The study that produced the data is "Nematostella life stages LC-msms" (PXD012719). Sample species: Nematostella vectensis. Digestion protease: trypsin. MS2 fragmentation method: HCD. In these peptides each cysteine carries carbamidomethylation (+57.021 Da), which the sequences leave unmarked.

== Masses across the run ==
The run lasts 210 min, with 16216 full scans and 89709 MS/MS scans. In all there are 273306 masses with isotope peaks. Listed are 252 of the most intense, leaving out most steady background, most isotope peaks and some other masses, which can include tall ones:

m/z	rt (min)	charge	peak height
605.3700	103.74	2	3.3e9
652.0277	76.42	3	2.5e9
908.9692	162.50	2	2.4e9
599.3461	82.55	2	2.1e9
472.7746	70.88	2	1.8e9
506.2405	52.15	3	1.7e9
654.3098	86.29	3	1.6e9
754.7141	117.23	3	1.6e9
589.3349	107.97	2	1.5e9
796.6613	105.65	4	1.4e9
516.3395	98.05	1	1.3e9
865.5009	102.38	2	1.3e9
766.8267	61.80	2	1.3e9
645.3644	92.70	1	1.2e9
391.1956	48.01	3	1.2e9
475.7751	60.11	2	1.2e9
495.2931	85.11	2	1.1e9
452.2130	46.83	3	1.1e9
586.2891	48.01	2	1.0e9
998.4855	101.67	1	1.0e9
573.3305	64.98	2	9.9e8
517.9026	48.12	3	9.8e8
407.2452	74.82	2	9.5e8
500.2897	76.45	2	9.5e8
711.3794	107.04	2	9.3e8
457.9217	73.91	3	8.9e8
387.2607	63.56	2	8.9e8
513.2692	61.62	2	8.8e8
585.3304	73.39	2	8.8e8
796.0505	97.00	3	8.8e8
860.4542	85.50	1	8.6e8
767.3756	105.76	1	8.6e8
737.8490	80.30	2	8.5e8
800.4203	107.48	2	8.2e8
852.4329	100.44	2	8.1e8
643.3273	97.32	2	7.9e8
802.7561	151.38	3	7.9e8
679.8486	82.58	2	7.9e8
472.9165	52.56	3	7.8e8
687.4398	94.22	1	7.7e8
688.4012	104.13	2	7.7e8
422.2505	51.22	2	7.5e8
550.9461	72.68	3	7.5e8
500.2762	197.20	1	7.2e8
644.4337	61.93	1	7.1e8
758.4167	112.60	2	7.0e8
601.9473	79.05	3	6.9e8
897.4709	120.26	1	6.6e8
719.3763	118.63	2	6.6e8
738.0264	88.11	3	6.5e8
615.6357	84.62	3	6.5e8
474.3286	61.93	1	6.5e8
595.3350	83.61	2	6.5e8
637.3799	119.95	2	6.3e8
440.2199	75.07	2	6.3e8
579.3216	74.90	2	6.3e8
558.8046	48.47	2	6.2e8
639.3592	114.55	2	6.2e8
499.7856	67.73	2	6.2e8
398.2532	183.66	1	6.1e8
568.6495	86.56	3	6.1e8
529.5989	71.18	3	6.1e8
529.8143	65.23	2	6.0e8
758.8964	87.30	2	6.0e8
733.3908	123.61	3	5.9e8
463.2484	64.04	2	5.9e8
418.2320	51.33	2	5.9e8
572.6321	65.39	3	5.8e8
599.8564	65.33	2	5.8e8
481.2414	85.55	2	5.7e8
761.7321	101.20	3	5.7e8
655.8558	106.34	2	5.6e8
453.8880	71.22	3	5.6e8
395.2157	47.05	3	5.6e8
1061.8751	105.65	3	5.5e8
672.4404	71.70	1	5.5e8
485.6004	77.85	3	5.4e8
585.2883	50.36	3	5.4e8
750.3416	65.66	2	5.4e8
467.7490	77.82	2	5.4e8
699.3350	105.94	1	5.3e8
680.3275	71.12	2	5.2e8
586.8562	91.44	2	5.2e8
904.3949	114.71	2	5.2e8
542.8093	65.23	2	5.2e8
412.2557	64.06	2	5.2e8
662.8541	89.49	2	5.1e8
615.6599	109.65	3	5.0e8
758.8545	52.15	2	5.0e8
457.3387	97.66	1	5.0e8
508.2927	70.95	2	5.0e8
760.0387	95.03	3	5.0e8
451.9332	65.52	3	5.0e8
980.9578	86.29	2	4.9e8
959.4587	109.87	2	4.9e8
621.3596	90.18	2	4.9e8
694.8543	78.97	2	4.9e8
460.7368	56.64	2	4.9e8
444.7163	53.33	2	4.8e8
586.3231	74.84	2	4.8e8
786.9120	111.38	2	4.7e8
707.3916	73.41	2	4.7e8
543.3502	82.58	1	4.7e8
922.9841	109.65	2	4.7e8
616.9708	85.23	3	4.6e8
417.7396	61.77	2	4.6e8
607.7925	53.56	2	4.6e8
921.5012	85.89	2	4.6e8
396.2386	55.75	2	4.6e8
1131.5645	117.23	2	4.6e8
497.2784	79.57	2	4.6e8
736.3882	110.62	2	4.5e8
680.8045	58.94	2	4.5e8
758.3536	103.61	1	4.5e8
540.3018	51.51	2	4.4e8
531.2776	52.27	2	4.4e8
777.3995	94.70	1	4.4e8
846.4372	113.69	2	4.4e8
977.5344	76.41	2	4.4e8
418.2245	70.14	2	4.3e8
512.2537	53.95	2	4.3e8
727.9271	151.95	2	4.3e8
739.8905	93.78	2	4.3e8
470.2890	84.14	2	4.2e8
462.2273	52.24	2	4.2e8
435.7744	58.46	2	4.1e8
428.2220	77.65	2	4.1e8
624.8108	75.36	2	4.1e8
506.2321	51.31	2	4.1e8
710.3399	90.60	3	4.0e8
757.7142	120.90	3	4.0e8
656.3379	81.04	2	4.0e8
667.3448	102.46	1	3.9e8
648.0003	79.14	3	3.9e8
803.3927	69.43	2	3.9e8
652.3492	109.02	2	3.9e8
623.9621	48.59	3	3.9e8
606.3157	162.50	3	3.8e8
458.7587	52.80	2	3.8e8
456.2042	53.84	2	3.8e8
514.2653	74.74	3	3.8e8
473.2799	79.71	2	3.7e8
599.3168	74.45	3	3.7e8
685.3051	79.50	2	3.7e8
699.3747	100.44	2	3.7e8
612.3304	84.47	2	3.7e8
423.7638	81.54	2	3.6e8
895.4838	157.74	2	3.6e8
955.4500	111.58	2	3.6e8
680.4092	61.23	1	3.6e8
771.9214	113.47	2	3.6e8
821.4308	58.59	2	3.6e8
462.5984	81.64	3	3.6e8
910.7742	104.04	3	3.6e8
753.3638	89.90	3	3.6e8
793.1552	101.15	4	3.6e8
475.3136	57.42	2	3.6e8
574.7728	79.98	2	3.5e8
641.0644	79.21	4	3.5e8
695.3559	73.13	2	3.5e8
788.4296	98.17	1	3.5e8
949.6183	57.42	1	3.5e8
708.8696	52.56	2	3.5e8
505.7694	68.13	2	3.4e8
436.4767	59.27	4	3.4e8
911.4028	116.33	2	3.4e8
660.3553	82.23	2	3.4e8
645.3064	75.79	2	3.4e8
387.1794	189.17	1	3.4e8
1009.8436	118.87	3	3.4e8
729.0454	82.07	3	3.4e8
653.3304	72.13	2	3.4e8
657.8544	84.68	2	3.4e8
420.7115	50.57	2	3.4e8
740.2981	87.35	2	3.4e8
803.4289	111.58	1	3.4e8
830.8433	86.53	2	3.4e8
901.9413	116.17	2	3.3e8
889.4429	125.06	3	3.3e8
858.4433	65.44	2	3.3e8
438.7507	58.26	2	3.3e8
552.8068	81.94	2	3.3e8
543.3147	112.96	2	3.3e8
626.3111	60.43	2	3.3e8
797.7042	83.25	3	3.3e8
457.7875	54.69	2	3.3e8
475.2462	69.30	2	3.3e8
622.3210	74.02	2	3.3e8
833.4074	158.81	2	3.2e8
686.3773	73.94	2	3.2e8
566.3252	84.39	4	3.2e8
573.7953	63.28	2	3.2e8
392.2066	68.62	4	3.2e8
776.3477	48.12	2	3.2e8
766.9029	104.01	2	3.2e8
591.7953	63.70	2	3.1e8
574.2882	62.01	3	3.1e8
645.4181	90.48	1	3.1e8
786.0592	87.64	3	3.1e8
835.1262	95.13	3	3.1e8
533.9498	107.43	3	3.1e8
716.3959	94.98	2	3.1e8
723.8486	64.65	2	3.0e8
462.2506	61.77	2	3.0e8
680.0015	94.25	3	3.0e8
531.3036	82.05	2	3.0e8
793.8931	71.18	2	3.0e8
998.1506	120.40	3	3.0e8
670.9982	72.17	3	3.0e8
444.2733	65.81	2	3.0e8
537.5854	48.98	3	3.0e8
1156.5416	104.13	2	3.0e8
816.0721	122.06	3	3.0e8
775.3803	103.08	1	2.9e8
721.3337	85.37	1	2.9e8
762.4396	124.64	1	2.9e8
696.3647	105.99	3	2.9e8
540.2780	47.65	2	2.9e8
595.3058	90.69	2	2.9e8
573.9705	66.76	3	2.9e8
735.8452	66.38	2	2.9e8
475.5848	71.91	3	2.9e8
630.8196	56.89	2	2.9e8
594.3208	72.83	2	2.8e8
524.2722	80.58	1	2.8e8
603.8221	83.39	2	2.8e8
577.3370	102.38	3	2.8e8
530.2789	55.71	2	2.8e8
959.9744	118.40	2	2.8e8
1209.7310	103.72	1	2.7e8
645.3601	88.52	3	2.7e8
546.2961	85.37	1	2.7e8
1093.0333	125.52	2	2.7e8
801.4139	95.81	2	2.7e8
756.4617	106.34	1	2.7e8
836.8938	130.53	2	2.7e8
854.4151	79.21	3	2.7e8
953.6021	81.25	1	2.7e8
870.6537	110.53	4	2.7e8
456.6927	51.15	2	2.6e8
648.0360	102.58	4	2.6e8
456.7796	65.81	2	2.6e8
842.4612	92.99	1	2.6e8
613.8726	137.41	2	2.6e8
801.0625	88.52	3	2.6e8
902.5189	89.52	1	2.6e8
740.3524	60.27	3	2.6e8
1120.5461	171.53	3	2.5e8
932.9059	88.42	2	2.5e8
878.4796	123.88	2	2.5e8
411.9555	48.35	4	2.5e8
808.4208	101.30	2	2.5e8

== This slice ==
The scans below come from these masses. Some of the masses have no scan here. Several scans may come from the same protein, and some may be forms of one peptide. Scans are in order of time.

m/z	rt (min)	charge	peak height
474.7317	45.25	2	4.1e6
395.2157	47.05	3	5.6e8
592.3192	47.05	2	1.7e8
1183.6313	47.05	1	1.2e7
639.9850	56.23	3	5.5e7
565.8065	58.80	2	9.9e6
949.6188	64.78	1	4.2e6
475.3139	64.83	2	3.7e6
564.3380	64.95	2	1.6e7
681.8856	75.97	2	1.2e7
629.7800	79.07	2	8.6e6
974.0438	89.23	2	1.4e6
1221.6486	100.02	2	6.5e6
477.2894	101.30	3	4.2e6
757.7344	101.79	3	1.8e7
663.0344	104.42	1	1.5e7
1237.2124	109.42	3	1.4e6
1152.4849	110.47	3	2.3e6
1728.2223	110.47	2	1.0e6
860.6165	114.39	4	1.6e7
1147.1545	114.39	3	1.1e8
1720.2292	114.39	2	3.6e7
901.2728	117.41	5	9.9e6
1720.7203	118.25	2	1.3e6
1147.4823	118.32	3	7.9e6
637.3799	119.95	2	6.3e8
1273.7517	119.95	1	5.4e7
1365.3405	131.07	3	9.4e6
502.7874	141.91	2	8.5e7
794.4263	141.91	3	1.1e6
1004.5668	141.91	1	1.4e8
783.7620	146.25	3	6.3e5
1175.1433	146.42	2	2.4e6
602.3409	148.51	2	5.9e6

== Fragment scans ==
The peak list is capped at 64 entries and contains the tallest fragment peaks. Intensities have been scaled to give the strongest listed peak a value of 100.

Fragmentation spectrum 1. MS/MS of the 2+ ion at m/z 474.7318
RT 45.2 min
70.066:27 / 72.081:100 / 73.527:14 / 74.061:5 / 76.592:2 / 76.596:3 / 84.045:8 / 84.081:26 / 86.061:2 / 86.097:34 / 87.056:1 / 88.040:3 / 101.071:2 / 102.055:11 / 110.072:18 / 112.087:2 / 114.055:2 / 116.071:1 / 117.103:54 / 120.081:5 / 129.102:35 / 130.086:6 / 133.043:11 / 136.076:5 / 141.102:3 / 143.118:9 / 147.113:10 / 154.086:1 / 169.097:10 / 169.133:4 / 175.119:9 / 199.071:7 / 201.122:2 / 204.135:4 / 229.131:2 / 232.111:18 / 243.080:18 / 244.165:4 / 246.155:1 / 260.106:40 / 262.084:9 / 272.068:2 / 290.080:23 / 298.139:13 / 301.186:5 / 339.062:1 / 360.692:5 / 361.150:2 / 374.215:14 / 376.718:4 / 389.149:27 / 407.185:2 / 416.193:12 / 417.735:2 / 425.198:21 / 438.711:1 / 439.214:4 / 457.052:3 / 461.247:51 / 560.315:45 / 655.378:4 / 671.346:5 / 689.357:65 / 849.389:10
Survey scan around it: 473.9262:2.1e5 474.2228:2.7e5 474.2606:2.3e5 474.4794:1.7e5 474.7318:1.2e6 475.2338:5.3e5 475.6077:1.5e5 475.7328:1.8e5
Possible identities:
1. VCEVSGAAR, 99%
Peaks accounted for: 72.081 imm(V), 689.357 y7, 461.247 y5, 560.315 y6, 260.106 b2, 389.149 b3, 290.080 internal CE, 425.198 y8++, 232.111 a2, 374.215 y4, 416.193 y8-H2O++, 133.043 imm(C(cam)), 102.055 imm(E), 849.389 y8, 175.119 y1, 262.084 internal CE-CO, 84.045 imm(E-H2O), 671.346 y7-H2O, 229.131 y2-NH3, 361.150 a3, 272.068 internal CE-H2O, 112.087 imm(R-NH3), 246.155 y2

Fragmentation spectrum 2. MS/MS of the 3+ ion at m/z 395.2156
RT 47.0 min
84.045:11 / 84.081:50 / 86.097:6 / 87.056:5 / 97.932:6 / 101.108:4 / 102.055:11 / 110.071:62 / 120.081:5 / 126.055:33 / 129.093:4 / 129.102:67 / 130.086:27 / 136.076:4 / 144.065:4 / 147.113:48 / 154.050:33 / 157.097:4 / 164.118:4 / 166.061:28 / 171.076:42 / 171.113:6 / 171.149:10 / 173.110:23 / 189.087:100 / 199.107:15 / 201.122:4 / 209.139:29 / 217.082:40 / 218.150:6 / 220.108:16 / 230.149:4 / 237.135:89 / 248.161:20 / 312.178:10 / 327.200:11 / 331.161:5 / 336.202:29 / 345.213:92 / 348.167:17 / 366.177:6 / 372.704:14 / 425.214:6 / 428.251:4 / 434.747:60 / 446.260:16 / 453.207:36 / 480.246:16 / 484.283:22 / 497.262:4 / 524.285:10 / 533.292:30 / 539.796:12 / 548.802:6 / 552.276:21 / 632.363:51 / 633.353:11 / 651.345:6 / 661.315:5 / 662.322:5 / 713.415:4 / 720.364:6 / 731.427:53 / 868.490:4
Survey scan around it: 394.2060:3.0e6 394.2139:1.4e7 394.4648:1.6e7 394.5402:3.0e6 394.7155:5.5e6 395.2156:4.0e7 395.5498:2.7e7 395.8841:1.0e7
Possible identities:
1. SEVHVVSTPTK, 99%
Peaks accounted for: 189.087 a2, 345.213 y3, 237.135 internal VH, 129.102 y1-H2O, 110.071 imm(H), 434.747 y8++, 731.427 y7, 632.363 y6, 84.081 imm(K-NH3), 147.113 y1, 217.082 b2, 453.207 b4, 533.292 y5, 336.202 internal VHV, 209.139 internal VH-CO, 130.086 y1-NH3, 173.110 y3++, 484.283 y9++, 552.276 b5, 248.161 y2, 348.167 internal EVH-H2O, 446.260 y4, 199.107 internal TP, 539.796 y10-H2O++, 327.200 y3-H2O, 84.045 imm(E-H2O), 102.055 imm(E), 524.285 a5, 720.364 b7-H2O, 548.802 y10++, 366.177 internal EVH, 171.113 internal TP-CO, 425.214 a4, 651.345 b6, 101.108 imm(K), 713.415 y7-H2O, 230.149 y2-H2O, 428.251 y4-H2O, 868.490 y8

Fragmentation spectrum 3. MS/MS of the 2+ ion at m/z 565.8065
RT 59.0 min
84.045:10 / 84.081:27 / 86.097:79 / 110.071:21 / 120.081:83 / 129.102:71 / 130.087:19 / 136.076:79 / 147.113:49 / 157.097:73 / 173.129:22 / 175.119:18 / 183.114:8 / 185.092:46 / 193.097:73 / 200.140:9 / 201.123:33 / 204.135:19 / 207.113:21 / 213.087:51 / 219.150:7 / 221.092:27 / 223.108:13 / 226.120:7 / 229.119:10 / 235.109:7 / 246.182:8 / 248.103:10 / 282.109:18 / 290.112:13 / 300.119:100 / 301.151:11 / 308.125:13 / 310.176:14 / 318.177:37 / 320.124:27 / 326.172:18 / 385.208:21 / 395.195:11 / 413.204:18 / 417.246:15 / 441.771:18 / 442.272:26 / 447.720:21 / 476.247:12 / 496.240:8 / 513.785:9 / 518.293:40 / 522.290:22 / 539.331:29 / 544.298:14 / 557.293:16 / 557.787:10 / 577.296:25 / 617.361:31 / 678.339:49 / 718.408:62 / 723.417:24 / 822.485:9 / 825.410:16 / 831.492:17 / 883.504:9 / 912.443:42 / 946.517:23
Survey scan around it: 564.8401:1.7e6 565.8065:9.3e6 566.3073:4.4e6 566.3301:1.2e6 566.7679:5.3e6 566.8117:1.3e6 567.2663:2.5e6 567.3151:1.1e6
Possible identities:
1. SPDLTVTVNGK, 99%
Peaks accounted for: 300.119 b3, 86.097 imm(L/I), 157.097 a2, 129.102 y1-H2O, 718.408 y7, 213.087 internal PD, 147.113 y1, 185.092 b2, 518.293 y5, 318.177 y3, 201.123 internal TV, 617.361 y6, 84.081 imm(K-NH3), 946.517 y9, 522.290 y10++, 173.129 internal TV-CO, 385.208 a4, 130.087 y1-NH3, 204.135 y2, 282.109 b3-H2O, 413.204 b4, 326.172 internal PDL, 831.492 y8, 557.293 parent-NH3++, 417.246 y4, 301.151 y3-NH3, 395.195 b4-H2O, 229.119 internal DL, 496.240 b5-H2O, 183.114 internal TV-H2O

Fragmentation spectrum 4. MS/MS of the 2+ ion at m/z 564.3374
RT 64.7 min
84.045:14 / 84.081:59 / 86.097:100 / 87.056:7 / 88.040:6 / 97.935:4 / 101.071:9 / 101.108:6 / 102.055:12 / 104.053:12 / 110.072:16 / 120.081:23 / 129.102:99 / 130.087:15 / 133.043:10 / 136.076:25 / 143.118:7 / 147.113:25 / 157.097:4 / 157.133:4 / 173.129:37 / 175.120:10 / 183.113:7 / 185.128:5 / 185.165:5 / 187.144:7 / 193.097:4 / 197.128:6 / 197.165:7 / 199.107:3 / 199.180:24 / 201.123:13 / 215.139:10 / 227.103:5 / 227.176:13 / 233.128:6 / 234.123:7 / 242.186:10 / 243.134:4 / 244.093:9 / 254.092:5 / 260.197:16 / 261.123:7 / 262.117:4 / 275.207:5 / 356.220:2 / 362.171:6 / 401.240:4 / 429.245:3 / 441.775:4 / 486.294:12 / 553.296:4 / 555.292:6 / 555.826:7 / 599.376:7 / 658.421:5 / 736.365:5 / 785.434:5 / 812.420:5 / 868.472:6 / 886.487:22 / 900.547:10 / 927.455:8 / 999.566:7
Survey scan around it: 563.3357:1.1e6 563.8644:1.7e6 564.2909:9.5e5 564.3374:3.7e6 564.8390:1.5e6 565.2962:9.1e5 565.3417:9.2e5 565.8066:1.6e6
Possible identities:
1. KLTADLPELK, 99%
Peaks accounted for: 86.097 imm(L/I), 129.102 y1-H2O, 84.081 imm(K-NH3), 147.113 y1, 886.487 y8, 260.197 y2, 130.087 y1-NH3, 84.045 imm(E-H2O), 102.055 imm(E), 486.294 y4, 242.186 b2, 999.566 y9, 599.376 y5, 555.826 parent-NH3++, 88.040 imm(D), 101.108 a1, 868.472 b8, 785.434 y7

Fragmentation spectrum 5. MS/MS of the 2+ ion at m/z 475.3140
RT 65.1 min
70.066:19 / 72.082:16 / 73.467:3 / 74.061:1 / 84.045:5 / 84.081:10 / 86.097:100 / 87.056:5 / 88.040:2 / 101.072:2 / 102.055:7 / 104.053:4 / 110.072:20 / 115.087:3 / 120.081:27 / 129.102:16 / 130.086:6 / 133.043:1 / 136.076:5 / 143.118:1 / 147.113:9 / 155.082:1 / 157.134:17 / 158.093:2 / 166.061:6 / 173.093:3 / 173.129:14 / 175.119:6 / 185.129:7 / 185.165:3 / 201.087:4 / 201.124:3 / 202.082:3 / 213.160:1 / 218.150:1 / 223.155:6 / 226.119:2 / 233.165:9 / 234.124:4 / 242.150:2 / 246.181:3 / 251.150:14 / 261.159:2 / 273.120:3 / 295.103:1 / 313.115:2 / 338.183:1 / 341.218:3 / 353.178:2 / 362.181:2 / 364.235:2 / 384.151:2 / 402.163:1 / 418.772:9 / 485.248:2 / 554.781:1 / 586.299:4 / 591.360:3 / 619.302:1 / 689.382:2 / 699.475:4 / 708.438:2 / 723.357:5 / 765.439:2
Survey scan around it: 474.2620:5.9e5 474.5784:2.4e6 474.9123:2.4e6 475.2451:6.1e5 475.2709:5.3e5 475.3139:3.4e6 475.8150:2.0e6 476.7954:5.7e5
Possible identities:
1. LHLQVIVK, 99%
Peaks accounted for: 86.097 imm(L/I), 110.072 imm(H), 72.082 imm(V), 129.102 y1-H2O, 251.150 b2, 84.081 imm(K-NH3), 418.772 y7++, 147.113 y1, 223.155 a2, 130.086 y1-NH3, 84.045 imm(Q-NH3), 699.475 y6, 341.218 internal LQV, 246.181 y2, 185.165 internal VI-CO, 591.360 b5, 242.150 internal LQ, 101.072 imm(Q), 364.235 b3, 213.160 internal VI

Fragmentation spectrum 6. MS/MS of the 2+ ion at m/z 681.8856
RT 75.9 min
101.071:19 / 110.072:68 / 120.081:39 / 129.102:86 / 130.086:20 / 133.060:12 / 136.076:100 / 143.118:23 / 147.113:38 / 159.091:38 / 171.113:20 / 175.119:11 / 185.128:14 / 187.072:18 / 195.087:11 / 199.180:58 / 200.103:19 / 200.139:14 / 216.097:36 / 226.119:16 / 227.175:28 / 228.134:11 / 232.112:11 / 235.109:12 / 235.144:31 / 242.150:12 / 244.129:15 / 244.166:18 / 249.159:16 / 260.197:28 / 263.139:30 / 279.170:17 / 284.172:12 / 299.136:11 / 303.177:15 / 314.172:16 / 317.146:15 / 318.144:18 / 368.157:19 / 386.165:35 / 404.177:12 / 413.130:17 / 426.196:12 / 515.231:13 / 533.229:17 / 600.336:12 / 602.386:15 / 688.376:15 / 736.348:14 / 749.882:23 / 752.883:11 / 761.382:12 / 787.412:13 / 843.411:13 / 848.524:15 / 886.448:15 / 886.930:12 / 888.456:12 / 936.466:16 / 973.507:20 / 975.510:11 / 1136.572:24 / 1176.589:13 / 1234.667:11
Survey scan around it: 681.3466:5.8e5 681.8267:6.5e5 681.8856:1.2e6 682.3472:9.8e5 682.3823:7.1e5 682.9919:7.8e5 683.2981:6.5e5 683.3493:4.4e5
Possible identities:
1. KDAAEFVTIQLK, 99%
Peaks accounted for: 129.102 y1-H2O, 120.081 imm(F), 147.113 y1, 260.197 y2, 130.086 y1-NH3, 101.071 imm(Q), 226.119 b2-H2O, 602.386 y5, 848.524 y7, 244.129 b2, 761.382 b7, 975.510 b9, 1234.667 y11

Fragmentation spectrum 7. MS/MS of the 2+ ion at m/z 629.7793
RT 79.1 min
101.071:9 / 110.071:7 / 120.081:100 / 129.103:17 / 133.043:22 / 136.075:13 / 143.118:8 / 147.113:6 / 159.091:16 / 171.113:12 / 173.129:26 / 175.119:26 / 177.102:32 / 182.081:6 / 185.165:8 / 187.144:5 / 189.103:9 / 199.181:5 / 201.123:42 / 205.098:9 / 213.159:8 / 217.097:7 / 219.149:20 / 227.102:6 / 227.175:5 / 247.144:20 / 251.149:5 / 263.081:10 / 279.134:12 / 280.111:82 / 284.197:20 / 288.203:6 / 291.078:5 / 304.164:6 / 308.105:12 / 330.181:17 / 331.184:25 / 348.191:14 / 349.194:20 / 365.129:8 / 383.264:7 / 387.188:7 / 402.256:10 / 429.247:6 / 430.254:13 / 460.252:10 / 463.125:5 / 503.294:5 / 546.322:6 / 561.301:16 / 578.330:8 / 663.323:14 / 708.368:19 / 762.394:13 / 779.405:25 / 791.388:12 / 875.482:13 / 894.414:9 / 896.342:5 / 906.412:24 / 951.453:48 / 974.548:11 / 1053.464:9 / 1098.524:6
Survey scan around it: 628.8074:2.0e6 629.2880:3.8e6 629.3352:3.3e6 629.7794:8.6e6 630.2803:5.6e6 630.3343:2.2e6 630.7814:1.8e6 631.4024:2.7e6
Possible identities:
1. CFGDAFTGVER, 99%
Peaks accounted for: 120.081 imm(F), 280.111 a2, 951.453 y9, 175.119 y1, 779.405 y7, 133.043 a1, 708.368 y6, 561.301 y5, 308.105 b2, 460.252 y4, 365.129 b3, 387.188 internal TGVE, 304.164 y2, 1098.524 y10

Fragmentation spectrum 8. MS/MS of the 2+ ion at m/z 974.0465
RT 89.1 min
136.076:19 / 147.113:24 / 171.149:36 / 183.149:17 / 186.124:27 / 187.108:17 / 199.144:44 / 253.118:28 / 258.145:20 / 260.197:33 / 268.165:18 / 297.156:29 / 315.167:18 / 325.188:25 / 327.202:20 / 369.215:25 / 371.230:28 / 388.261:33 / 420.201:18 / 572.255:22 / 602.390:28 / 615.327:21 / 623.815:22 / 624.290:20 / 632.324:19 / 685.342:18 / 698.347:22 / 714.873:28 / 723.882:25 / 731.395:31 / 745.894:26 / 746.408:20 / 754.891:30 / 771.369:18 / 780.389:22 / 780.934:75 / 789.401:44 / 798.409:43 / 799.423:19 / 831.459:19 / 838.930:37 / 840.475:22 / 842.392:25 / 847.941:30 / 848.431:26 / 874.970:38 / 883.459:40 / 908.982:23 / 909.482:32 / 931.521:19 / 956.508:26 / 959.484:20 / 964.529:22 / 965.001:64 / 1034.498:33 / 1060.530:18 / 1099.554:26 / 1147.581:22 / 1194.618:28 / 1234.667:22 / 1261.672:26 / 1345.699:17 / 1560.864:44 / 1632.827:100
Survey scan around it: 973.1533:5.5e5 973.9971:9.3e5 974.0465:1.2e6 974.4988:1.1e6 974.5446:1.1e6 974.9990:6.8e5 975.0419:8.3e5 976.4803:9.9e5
Compared with scan 6, the neutral mass is about 584.32 Da heavier. Recurring here: scan 6's y1, y2, y5 and y11. Shifted by that mass: that scan's b7 to 1345.699 (b13 here).
Possible identities:
1. VVSTPTKDAAEFVTIQLK, 99%
Peaks accounted for: 780.934 y14++, 1560.864 y14, 199.144 b2, 874.970 y16++, 171.149 a2, 260.197 y2, 388.261 y3, 602.390 y5, 371.230 y3-NH3, 714.873 b14-H2O++, 1099.554 b11, 369.215 b4-H2O, 723.882 b14++, 147.113 y1, 1234.667 y11, 623.815 b12++, 327.202 internal PTK, 831.459 y15++, 315.167 internal KDA, 268.165 b3-H2O, 1345.699 b13

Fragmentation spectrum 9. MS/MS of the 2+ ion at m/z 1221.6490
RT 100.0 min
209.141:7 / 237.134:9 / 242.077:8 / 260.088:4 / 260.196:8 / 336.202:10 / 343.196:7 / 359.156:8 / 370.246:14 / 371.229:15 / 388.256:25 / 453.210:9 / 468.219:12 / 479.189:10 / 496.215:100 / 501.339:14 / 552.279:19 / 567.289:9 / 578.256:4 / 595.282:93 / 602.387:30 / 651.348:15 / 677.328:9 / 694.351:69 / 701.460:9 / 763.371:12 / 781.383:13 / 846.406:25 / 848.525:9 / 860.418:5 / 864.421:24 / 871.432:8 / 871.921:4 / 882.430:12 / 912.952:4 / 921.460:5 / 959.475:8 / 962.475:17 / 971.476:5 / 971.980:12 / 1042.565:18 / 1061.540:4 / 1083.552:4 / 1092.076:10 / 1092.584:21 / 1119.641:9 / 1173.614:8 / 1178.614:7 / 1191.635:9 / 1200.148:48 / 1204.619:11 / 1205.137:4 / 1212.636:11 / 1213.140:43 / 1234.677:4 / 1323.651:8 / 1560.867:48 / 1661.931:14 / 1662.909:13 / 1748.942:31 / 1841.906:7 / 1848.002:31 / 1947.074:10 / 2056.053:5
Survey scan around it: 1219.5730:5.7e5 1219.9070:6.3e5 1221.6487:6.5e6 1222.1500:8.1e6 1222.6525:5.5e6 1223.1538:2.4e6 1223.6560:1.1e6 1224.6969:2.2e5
Against scan 8, this peptide measures about 495.20 Da heavier. Recurring here: that scan's y2, y3, y5, y11 and y14. Moved by the same mass, divided by the ion's charge: scan 8's b2 to 694.351 (b6 here), b14++ to 971.476 (b18++ here).
Possible identities:
1. (carb)-SEVHVVSTPTKDAAEFVTIQLK, 90%
Peaks accounted for: 496.215 b4, 595.282 b5, 694.351 b6, 1560.867 y14, 1213.140 parent-NH3++, 1848.002 y17, 1748.942 y16, 602.387 y5, 388.256 y3, 864.421 b8-H2O, 1042.565 y19++, 962.475 b18-H2O++, 371.229 y3-NH3, 501.339 y4, 370.246 y3-H2O, 781.383 b7, 882.430 b8, 468.219 a4, 763.371 b7-H2O, 1212.636 parent-H2O++, 336.202 internal VHV, 1947.074 y18, 701.460 y6, 1119.641 y10, 567.289 a5, 848.525 y7, 237.134 internal VH, 359.156 b3, 242.077 b2-H2O, 260.196 y2, 1323.651 b12, 343.196 internal TIQ, 209.141 internal VH-CO, 971.476 b18++, 260.088 b2, 1234.677 y11

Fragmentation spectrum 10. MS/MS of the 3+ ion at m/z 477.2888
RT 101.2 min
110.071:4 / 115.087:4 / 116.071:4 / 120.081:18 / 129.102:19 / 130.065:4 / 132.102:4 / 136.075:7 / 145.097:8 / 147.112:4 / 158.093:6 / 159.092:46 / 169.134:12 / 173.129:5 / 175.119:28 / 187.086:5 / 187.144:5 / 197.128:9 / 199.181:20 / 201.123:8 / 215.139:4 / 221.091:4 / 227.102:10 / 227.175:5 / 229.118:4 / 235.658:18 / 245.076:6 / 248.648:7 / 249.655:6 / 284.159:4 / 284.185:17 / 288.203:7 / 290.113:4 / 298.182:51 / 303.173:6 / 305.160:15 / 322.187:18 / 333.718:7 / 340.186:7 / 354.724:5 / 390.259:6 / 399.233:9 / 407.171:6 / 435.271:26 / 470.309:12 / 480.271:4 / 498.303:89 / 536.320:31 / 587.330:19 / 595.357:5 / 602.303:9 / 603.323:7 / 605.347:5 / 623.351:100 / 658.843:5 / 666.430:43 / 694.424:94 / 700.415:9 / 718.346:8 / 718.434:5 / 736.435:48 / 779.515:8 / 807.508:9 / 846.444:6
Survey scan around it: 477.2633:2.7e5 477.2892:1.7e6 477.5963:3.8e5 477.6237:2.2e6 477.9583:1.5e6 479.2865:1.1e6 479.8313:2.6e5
Possible identities:
1. LREVPVLSTLFR, 99%
Peaks accounted for: 623.351 y5, 694.424 b6, 498.303 b4, 298.182 b5++, 736.435 y6, 666.430 a6, 536.320 y4, 175.119 y1, 435.271 y3, 322.187 y2, 120.081 imm(F), 305.160 y2-NH3, 169.134 internal VP-CO, 470.309 a4, 807.508 b7, 399.233 b3, 197.128 internal VP, 201.123 internal LS, 779.515 a7, 249.655 b4++, 303.173 y5-H2O++, 158.093 y1-NH3, 187.144 internal TL-CO, 173.129 internal LS-CO, 595.357 b5, 229.118 internal EV, 215.139 internal TL

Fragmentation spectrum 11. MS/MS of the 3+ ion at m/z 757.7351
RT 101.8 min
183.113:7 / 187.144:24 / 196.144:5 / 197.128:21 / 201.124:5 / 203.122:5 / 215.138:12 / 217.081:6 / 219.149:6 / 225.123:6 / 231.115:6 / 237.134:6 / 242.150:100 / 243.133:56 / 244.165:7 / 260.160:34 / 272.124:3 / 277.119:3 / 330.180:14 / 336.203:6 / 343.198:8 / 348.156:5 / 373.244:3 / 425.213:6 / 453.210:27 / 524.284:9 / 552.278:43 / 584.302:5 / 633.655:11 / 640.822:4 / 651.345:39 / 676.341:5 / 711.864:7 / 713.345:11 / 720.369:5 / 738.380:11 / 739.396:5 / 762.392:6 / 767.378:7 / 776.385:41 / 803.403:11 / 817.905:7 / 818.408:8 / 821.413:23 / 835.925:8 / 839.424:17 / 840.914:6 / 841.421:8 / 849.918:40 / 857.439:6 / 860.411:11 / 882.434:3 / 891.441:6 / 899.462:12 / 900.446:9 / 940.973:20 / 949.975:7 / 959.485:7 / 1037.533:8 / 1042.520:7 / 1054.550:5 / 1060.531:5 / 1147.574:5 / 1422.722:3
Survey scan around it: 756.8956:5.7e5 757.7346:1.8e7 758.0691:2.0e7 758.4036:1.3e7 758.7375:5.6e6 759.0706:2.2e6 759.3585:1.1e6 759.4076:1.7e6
Relative to scan 2, this peptide measures about 1087.56 Da heavier. Shared peaks include that scan's b2, b4, b5 and b6.
Possible identities:
1. SEVHVVSTPTKDAAEFVTIQL, 99%
Peaks accounted for: 242.150 y2-H2O, 243.133 y2-NH3, 552.278 b5, 776.385 b15++, 849.918 b16++, 651.345 b6, 260.160 y2, 453.210 b4, 187.144 internal TI-CO, 821.413 b8-H2O, 197.128 internal TI-H2O, 940.973 b18-H2O++, 839.424 b8, 215.138 internal TI, 899.462 b17++, 738.380 b7, 524.284 a5, 343.198 internal TIQ, 1037.533 b10, 841.421 b16-H2O++ isotope, 767.378 b15-H2O++, 183.113 internal VT-H2O, 711.864 b14++, 949.975 b18++, 237.134 internal VH, 336.203 internal VHV, 425.213 a4, 840.914 b16-H2O++, 217.081 b2, 201.124 internal VT, 584.302 internal PTKDAA, 720.369 b7-H2O, 676.341 b13++, 348.156 internal AEF, 640.822 b12++, 1422.722 b14, 373.244 y3, 272.124 internal AAE, 277.119 internal EF

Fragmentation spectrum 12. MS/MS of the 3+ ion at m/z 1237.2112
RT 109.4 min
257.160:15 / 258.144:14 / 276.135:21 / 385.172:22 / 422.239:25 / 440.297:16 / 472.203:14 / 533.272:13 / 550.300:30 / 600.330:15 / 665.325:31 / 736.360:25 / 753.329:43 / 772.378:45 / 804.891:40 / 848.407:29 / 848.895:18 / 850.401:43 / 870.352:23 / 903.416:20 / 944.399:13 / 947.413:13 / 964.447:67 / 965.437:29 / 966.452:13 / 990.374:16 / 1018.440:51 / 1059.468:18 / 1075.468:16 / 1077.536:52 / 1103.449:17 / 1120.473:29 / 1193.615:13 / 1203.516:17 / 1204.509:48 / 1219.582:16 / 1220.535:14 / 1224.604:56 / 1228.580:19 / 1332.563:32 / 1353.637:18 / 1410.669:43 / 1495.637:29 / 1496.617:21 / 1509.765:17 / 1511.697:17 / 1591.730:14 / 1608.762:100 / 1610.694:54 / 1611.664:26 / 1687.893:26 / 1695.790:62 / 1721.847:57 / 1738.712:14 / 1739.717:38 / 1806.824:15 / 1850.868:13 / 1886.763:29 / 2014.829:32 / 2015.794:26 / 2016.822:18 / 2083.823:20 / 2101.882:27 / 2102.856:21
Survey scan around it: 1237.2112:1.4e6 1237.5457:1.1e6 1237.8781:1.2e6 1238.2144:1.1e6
Possible identities:
1. LRGLCGDMN(deam)GEQYDEFQSPTGEFLNNADQFQK, 99%
Peaks accounted for: 1608.762 y14, 964.447 y8, 1695.790 y15, 1224.604 y10, 1077.536 y9, 1018.440 b9, 1204.509 b11, 772.378 b7, 1410.669 y12, 850.401 y7, 804.891 y14++, 1739.717 b15, 1332.563 b12, 2014.829 b17, 665.325 y5, 550.300 y4, 848.407 y15++, 1886.763 b16, 1495.637 b13, 2101.882 b18, 422.239 y3, 736.360 y6, 870.352 b15++, 385.172 internal PTGE, 276.135 internal FQ, 903.416 b8, 2083.823 b18-H2O, 1353.637 y11, 1511.697 y13, 1075.468 b10, 440.297 b4, 1806.824 y16-NH3, 257.160 y2-H2O, 600.330 b5, 258.144 y2-NH3, 1591.730 y14-NH3, 947.413 y8-NH3, 533.272 y4-NH3

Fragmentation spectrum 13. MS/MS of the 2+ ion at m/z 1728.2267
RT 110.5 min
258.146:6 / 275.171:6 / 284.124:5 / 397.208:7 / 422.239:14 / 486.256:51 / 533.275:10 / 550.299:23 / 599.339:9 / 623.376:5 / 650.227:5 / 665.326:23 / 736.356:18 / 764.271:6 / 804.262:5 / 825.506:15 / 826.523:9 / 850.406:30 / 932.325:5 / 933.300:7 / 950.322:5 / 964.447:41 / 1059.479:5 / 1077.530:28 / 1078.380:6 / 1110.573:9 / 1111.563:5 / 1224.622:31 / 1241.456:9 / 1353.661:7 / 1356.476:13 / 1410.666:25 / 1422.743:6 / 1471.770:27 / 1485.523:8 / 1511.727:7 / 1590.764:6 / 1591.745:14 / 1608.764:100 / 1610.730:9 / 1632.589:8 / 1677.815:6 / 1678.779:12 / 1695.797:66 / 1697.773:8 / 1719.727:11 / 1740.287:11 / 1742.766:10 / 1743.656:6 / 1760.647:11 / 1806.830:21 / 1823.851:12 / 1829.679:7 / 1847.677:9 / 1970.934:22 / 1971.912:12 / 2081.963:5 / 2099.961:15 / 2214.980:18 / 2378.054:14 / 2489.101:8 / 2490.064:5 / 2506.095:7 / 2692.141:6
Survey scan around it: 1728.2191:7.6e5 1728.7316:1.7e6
Relative to scan 12, the neutral mass is about 254.17 Da lighter. Shared peaks include scan 12's y7, y8, y9, y11, y12, y13, y14 and y15. Moved by the same mass: that scan's b9 to 764.271 (b7 here), b11 to 950.322 (b9 here), b12 to 1078.380 (b10 here), b13 to 1241.456 (b11 here), b15 to 1485.523 (b13 here).
Possible identities:
1. GLCGDM(ox)NGEQYDEFQSPTGEFLNNADQFQK, 99%
Peaks accounted for: 1608.764 y14, 1695.797 y15, 964.447 y8, 850.406 y7, 1077.530 y9, 1410.666 y12, 550.299 y4, 665.326 y5, 1970.934 y17, 1806.830 y16-NH3, 736.356 y6, 2214.980 y19, 2099.961 y18, 2378.054 y20, 1591.745 y14-NH3, 422.239 y3, 1356.476 b12, 1823.851 y16, 1678.779 y15-NH3, 1719.727 parent-NH3++, 1760.647 b15, 533.275 y4-NH3, 1241.456 b11, 1847.677 b16, 1485.523 b13, 1632.589 b14, 2489.101 y21-NH3, 933.300 b9-NH3, 1511.727 y13, 1829.679 b16-H2O, 1353.661 y11, 2506.095 y21, 1590.764 y14-H2O, 275.171 y2, 764.271 b7, 258.146 y2-NH3, 2692.141 y23, 1078.380 b10, 950.322 b9, 2081.963 y18-H2O, 804.262 b8-NH3, 650.227 b6, 932.325 b9-H2O

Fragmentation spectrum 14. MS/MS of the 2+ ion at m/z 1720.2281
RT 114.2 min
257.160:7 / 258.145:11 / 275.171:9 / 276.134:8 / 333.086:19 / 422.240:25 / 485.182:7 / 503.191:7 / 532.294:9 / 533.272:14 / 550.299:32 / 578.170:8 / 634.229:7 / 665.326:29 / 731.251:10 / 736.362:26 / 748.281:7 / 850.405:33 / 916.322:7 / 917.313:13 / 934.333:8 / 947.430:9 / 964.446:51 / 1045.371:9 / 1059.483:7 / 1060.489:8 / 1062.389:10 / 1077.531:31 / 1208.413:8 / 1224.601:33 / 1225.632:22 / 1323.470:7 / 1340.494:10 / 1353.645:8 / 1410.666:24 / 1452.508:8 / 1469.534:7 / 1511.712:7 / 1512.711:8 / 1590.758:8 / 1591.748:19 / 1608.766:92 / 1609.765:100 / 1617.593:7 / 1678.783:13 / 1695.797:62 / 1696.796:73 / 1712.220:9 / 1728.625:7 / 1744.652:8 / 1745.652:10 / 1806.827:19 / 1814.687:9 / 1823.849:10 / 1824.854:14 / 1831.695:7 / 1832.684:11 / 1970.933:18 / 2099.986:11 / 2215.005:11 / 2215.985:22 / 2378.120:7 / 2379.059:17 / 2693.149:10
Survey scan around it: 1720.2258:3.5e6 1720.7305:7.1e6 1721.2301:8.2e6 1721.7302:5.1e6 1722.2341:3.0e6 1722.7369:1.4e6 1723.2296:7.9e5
Compared with scan 13, the neutral mass is about 16.00 Da lighter. Recurring here: that scan's y12, y13, y14, y15, y16, y17, y18 and y19. Moved by the same mass: scan 13's b6 to 634.229, b7 to 748.281, b9 to 934.333, b10 to 1062.389, b12 to 1340.494.
Possible identities:
1. GLCGDMNGEQYDEFQSPTGEFLNNADQFQK, 99%
Peaks accounted for: 1609.765 y14 isotope, 1608.766 y14, 1696.796 y15 isotope, 1695.797 y15, 964.446 y8, 850.405 y7, 1224.601 y10, 550.299 y4, 1077.531 y9, 665.326 y5, 736.362 y6, 422.240 y3, 1410.666 y12, 1806.827 y16-NH3, 333.086 internal CGD, 1591.748 y14-NH3, 1970.933 y17, 533.272 y4-NH3, 1824.854 y16 isotope, 1678.783 y15-NH3, 917.313 b9-NH3, 2215.005 y19, 2099.986 y18, 1832.684 b16 isotope, 258.145 y2-NH3, 731.251 b7-NH3, 1745.652 b15 isotope, 1340.494 b12, 1823.849 y16, 1062.389 b10, 275.171 y2, 1045.371 b10-NH3, 947.430 y8-NH3, 934.333 b9, 1590.758 y14-H2O, 1744.652 b15, 1512.711 y13 isotope, 1353.645 y11, 1452.508 b13-NH3, 276.134 internal FQ, 485.182 b5-H2O, 1831.695 b16, 634.229 b6, 257.160 y2-H2O, 1469.534 b13, 748.281 b7, 1511.712 y13, 916.322 b9-H2O, 503.191 b5, 1323.470 b12-NH3

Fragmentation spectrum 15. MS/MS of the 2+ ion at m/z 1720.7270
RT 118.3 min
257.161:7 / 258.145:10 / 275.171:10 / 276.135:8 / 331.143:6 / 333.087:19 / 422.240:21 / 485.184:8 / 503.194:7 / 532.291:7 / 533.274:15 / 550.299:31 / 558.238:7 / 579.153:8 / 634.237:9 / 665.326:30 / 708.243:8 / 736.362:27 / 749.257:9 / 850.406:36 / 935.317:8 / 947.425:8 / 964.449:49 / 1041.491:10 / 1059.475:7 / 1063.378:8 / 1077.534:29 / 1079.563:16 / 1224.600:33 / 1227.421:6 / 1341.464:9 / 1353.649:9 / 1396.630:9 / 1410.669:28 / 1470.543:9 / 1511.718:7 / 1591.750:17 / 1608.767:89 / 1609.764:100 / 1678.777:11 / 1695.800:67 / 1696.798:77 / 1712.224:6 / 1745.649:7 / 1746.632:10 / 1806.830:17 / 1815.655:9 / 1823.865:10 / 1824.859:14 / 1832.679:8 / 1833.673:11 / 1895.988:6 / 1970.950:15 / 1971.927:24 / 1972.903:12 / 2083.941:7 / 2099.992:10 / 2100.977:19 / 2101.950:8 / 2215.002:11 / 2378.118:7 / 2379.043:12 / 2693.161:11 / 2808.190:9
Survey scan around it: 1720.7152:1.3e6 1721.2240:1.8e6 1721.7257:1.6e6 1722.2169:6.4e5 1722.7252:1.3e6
Against scan 14, the neutral mass is about 1.00 Da heavier. Shared peaks include scan 14's y12, y13, y14, y15, y16, y17, y18 and y19. Moved by the same mass: that scan's b9 to 935.317, b10 to 1063.378, b12 to 1341.464, b15 to 1745.649, b16 to 1832.679.
Possible identities:
1. GLCGDMN(deam)GEQYDEFQSPTGEFLNNADQFQK, 95%
Peaks accounted for: 1609.764 y14 isotope, 1608.767 y14, 1696.798 y15 isotope, 1695.800 y15, 964.449 y8, 850.406 y7, 1224.600 y10, 550.299 y4, 665.326 y5, 1077.534 y9, 1410.669 y12, 736.362 y6, 422.240 y3, 333.087 internal CGD, 1806.830 y16-NH3, 1591.750 y14-NH3, 1970.950 y17, 533.274 y4-NH3, 1824.859 y16 isotope, 2215.002 y19, 1678.777 y15-NH3, 1833.673 b16 isotope, 1041.491 y18-H2O++, 275.171 y2, 1823.865 y16, 258.145 y2-NH3, 2099.992 y18, 749.257 b7, 634.237 b6, 1353.649 y11, 1341.464 b12, 1815.655 b16-NH3, 947.425 y8-NH3, 1063.378 b10, 485.184 b5-H2O, 935.317 b9, 1832.679 b16, 276.135 internal FQ, 1511.718 y13, 1745.649 b15, 257.161 y2-H2O, 503.194 b5, 532.291 y4-H2O, 1712.224 parent-NH3++, 331.143 b3

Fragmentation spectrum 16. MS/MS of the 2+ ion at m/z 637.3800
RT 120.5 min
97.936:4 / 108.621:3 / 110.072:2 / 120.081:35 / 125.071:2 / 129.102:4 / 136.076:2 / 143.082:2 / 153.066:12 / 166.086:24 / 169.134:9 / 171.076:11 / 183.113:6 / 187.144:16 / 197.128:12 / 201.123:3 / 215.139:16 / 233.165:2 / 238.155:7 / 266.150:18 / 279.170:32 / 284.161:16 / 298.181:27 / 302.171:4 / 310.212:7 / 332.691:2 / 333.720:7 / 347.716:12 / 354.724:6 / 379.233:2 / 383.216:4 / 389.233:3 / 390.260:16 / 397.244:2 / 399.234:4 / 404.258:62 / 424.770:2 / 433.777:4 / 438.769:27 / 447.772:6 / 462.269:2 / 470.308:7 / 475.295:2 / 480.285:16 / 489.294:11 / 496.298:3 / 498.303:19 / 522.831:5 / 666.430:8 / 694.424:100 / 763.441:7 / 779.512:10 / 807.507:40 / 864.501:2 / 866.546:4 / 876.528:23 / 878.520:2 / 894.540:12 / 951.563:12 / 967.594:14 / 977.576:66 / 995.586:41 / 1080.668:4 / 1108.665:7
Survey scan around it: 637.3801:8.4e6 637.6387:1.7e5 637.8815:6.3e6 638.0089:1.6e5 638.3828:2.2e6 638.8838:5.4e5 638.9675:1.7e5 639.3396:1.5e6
Compared with scan 10, this peptide measures about 156.10 Da lighter. The peaks in common include scan 10's b3, b4, b5++, b6 and b7. Shifted by that mass: that scan's y2 to 166.086 (y1 here), y3 to 279.170 (y2 here).
Possible identities:
1. LREVPVLSTLF, 99%
Peaks accounted for: 694.424 b6, 977.576 b9-H2O, 404.258 b7++, 995.586 b9, 807.507 b7, 120.081 imm(F), 279.170 y2, 298.181 b5++, 438.769 b8-H2O++, 166.086 y1, 876.528 b8-H2O, 498.303 b4, 187.144 internal TL-CO, 215.139 internal TL, 284.161 internal LST-H2O, 967.594 a9, 197.128 internal VP, 894.540 b8, 347.716 b6++, 489.294 b9-H2O++, 779.512 a7, 169.134 internal VP-CO, 666.430 a6, 1108.665 b10, 310.212 internal PVL, 470.308 a4, 447.772 b8++, 183.113 internal LS-H2O, 399.234 b3, 866.546 a8, 302.171 internal LST, 201.123 internal LS, 397.244 internal PVLS

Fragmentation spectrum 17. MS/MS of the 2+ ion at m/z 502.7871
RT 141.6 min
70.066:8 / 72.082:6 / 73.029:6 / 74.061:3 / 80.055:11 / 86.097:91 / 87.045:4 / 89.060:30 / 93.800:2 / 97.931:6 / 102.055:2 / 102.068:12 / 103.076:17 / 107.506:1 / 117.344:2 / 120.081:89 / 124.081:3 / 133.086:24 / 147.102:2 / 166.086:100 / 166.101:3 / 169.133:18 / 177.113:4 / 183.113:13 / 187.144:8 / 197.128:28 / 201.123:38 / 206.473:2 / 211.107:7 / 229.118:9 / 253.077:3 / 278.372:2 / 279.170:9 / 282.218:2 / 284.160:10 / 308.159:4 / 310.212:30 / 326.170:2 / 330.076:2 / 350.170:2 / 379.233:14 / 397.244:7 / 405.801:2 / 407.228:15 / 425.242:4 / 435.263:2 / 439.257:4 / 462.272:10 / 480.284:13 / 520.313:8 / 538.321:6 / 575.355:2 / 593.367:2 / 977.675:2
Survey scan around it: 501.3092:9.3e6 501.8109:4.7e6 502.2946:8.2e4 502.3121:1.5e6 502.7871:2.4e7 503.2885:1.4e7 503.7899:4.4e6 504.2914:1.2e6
Compared with scan 16, this peptide measures about 269.19 Da lighter. Recurring here: scan 16's y1 and y2. Shifted by that mass: that scan's b4 to 229.118 (b2 here), b6 to 425.242 (b4 here), b7 to 538.321 (b5 here).
Possible identities:
1. EVPVLSTLF, 99%
Peaks accounted for: 166.086 y1, 86.097 imm(L/I), 120.081 imm(F), 201.123 a2, 310.212 internal PVL, 197.128 internal VP, 169.133 internal VP-CO, 407.228 b4-H2O, 279.170 y2, 229.118 b2, 520.313 b5-H2O, 70.066 imm(P), 397.244 a4, 211.107 b2-H2O, 72.082 imm(V), 538.321 b5, 425.242 b4, 308.159 b3-H2O, 74.061 imm(T), 326.170 b3, 102.055 a1

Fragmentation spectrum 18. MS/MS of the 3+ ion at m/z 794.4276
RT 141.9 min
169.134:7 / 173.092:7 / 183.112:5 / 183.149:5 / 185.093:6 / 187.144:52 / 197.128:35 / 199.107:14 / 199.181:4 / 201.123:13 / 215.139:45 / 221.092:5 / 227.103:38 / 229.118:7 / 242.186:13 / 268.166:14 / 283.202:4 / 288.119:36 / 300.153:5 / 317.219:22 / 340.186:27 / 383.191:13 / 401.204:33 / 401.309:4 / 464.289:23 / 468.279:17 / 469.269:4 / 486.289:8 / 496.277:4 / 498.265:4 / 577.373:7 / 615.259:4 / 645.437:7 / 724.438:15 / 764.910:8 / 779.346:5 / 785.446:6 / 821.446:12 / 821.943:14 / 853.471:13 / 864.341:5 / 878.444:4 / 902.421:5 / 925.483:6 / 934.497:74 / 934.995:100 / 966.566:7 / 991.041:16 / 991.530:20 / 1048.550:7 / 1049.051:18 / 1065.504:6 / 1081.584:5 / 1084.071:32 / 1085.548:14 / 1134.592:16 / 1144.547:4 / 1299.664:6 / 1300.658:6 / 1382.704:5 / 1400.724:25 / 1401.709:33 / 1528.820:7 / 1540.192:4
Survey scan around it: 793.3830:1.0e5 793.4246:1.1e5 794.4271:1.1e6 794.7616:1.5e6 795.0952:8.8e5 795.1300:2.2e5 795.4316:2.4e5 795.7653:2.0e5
Possible identities:
1. LTADLPELKTW(diox)DLEFLFGIK, 90%
Peaks accounted for: 934.995 y15++ isotope, 934.497 y15++, 187.144 a2, 215.139 b2, 227.103 internal PE, 288.119 internal TAD, 197.128 b2-H2O, 401.204 b4, 1084.071 y18++, 340.186 internal LPE, 1400.724 y11, 464.289 y4, 317.219 y3, 1049.051 y17++ isotope, 468.279 internal PELK, 991.041 y16++, 1134.592 y19++, 724.438 y6, 268.166 b3-H2O, 199.107 internal PE-CO, 821.943 y13++ isotope, 853.471 b8, 201.123 internal DL-CO, 383.191 b4-H2O, 242.186 y2-H2O, 821.446 y13++, 764.910 b13++, 173.092 internal TA, 1048.550 y17++, 966.566 y8, 577.373 y5, 229.118 internal DL, 1300.658 b11, 925.483 y15-H2O++, 1299.664 y10, 1382.704 y11-H2O, 1081.584 y9, 496.277 b5-H2O

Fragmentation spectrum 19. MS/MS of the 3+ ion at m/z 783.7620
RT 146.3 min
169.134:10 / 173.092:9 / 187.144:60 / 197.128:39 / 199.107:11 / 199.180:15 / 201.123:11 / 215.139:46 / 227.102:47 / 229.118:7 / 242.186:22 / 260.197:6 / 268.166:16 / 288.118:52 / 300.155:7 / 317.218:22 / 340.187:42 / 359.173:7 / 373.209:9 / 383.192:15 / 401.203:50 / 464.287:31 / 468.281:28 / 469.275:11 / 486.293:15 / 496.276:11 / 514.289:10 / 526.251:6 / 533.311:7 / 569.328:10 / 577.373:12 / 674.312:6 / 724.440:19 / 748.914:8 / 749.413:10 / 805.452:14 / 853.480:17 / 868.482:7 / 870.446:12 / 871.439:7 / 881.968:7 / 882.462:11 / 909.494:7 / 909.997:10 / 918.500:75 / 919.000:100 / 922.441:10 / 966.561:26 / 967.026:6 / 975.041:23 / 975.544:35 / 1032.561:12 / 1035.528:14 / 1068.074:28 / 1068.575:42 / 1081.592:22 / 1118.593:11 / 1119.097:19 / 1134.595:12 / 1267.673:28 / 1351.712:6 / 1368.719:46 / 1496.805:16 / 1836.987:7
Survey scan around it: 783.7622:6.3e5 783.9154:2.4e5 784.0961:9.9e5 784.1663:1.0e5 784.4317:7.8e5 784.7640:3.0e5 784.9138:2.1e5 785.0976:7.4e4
Against scan 18, this peptide measures about 32.00 Da lighter. Shared peaks include scan 18's b2, b4, y3, y4, y5, y6, y8 and y9. Shifted by that mass, divided by the ion's charge: scan 18's y10 to 1267.673, y11 to 1368.719, y13++ to 805.452, y15++ to 918.500, y16++ to 975.041.
Possible identities:
1. LTADLPELKTWDLEFLFGIK, 99%
Peaks accounted for: 919.000 y15++ isotope, 918.500 y15++, 187.144 a2, 288.118 internal TAD, 401.203 b4, 227.102 internal PE, 1368.719 y11, 215.139 b2, 1068.575 y18++ isotope, 340.187 internal LPE, 197.128 b2-H2O, 975.544 y16++ isotope, 464.287 y4, 1068.074 y18++, 468.281 internal PELK, 1267.673 y10, 966.561 y8, 975.041 y16++, 242.186 y2-H2O, 317.218 y3, 1081.592 y9, 1119.097 y19++ isotope, 724.440 y6, 268.166 b3-H2O, 1496.805 b13, 383.192 b4-H2O, 486.293 a5, 805.452 y13++, 1032.561 y17++, 577.373 y5, 201.123 internal DL-CO, 1118.593 y19++, 199.107 internal PE-CO, 496.276 b5-H2O, 909.997 y15-H2O++ isotope, 514.289 b5, 569.328 internal PELKT, 173.092 internal TA, 373.209 a4, 909.494 y15-H2O++, 229.118 internal DL, 300.155 internal ADL, 260.197 y2

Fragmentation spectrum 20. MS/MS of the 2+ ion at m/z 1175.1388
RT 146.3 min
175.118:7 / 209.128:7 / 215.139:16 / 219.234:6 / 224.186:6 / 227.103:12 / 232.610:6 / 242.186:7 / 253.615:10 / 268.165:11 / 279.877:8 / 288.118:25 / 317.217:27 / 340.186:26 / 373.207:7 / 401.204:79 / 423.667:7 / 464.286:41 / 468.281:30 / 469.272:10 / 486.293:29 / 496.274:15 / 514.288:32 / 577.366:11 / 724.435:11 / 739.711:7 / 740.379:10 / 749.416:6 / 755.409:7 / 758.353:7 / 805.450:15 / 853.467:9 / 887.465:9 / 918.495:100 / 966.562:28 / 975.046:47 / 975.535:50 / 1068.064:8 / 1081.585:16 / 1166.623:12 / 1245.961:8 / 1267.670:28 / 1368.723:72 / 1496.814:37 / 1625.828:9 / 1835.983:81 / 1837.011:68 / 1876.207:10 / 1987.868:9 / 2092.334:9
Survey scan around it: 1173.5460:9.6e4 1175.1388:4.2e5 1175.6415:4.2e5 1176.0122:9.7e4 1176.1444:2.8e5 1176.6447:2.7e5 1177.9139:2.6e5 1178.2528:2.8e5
Same neutral mass as scan 19, at another charge and at about the same time. The peaks in common include scan 19's y8, y9, y10, y11, y13++, y15++, y16++ and y18++.
Possible identities:
1. LTADLPELKTWDLEFLFGIK, 99%
Peaks accounted for: 918.495 y15++, 1835.983 y15, 401.204 b4, 1368.723 y11, 975.046 y16++, 464.286 y4, 1496.814 b13, 514.288 b5, 468.281 internal PELK, 486.293 a5, 1267.670 y10, 966.562 y8, 317.217 y3, 340.186 internal LPE, 288.118 internal TAD, 1081.585 y9, 215.139 b2, 805.450 y13++, 496.274 b5-H2O, 1166.623 parent-NH3++, 227.103 internal PE, 724.435 y6, 577.366 y5, 268.165 b3-H2O, 740.379 b7, 1625.828 b14, 853.467 b8, 1068.064 y18++, 755.409 internal PELKTW, 242.186 y2-H2O, 373.207 a4

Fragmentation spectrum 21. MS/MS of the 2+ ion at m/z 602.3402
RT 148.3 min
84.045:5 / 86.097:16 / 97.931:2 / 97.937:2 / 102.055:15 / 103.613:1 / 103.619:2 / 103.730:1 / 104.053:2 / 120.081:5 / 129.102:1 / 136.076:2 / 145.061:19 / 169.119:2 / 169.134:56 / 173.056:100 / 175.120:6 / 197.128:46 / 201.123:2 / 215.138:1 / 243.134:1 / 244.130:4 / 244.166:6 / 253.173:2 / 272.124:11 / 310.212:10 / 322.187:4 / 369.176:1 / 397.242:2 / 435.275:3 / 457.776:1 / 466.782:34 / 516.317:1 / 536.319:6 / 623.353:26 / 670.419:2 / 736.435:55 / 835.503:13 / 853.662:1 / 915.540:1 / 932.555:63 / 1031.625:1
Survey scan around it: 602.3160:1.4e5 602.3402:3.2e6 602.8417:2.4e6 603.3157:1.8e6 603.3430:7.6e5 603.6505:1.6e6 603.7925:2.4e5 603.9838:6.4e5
Relative to scan 10, the neutral mass is about 226.18 Da lighter. Shared peaks include that scan's y1, y2, y3, y4, y5 and y6. Moved by the same mass: scan 10's b3 to 173.056 (b1 here), b4 to 272.124 (b2 here), b5 to 369.176 (b3 here).
Possible identities:
1. (carb)-EVPVLSTLFR, 90%
Peaks accounted for: 173.056 b1, 932.555 y8, 169.134 internal VP-CO, 736.435 y6, 197.128 internal VP, 466.782 y8++, 623.353 y5, 145.061 a1, 86.097 imm(L/I), 102.055 imm(E), 835.503 y7, 272.124 b2, 310.212 internal PVL, 175.120 y1, 536.319 y4, 84.045 imm(E-H2O), 120.081 imm(F), 322.187 y2, 244.130 a2, 435.275 y3, 201.123 internal LS, 397.242 internal PVLS, 516.317 y9++, 1031.625 y9, 215.138 internal TL, 457.776 y8-H2O++, 369.176 b3

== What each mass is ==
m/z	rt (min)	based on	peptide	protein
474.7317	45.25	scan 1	VCEVSGAAR	Vitellogenin (A7S177)
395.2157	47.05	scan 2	SEVHVVSTPTK	Vitellogenin (A7S177)
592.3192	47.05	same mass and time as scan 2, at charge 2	SEVHVVSTPTK	Vitellogenin (A7S177)
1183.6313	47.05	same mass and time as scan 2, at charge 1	SEVHVVSTPTK	Vitellogenin (A7S177)
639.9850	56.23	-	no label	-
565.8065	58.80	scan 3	SPDLTVTVNGK	Vitellogenin (A7S177)
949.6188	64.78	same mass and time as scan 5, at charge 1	LHLQVIVK	Vitellogenin (A7S177)
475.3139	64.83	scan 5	LHLQVIVK	Vitellogenin (A7S177)
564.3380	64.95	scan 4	KLTADLPELK	Vitellogenin (A7S177)
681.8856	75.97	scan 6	KDAAEFVTIQLK	Vitellogenin (A7S177)
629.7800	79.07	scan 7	CFGDAFTGVER	Vitellogenin (A7S177)
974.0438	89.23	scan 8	VVSTPTKDAAEFVTIQLK	Vitellogenin (A7S177)
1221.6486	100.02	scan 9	(carb)-SEVHVVSTPTKDAAEFVTIQLK	Vitellogenin (A7S177)
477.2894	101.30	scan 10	LREVPVLSTLFR	Vitellogenin (A7S177)
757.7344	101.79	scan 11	SEVHVVSTPTKDAAEFVTIQL	Vitellogenin (A7S177)
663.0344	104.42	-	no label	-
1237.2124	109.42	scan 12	LRGLCGDMN(deam)GEQYDEFQSPTGEFLNNADQFQK	Vitellogenin (A7S177)
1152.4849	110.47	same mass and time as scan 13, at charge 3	GLCGDM(ox)NGEQYDEFQSPTGEFLNNADQFQK	Vitellogenin (A7S177)
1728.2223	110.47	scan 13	GLCGDM(ox)NGEQYDEFQSPTGEFLNNADQFQK	Vitellogenin (A7S177)
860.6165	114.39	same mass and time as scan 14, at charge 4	GLCGDMNGEQYDEFQSPTGEFLNNADQFQK	Vitellogenin (A7S177)
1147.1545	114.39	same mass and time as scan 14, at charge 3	GLCGDMNGEQYDEFQSPTGEFLNNADQFQK	Vitellogenin (A7S177)
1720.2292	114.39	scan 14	GLCGDMNGEQYDEFQSPTGEFLNNADQFQK	Vitellogenin (A7S177)
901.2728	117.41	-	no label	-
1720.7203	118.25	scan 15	GLCGDMN(deam)GEQYDEFQSPTGEFLNNADQFQK	Vitellogenin (A7S177)
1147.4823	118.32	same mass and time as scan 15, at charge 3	GLCGDMN(deam)GEQYDEFQSPTGEFLNNADQFQK	Vitellogenin (A7S177)
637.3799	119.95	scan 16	LREVPVLSTLF	Vitellogenin (A7S177)
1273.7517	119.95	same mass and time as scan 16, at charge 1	LREVPVLSTLF	Vitellogenin (A7S177)
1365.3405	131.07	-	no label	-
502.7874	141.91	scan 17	EVPVLSTLF	Vitellogenin (A7S177)
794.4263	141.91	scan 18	LTADLPELKTW(diox)DLEFLFGIK	Vitellogenin (A7S177)
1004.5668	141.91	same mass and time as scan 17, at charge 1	EVPVLSTLF	Vitellogenin (A7S177)
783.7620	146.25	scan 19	LTADLPELKTWDLEFLFGIK	Vitellogenin (A7S177)
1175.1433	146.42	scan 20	LTADLPELKTWDLEFLFGIK	Vitellogenin (A7S177)
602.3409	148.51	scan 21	(carb)-EVPVLSTLFR	Vitellogenin (A7S177)

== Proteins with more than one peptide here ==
- Scans 1, 2, 3, 4, 5, 6, 7, 8, 9, 10, 11, 12, 13, 14, 15, 16, 17, 18, 19, 20 and 21: 17 peptides of Vitellogenin (NEMVEDRAFT_v1g205229, A7S177). These scans cover residues 1068-1078, 1092-1125, 1183-1203, 1370-1377, 1387-1397, 1403-1411 and 1451-1482 of its 1488 residues.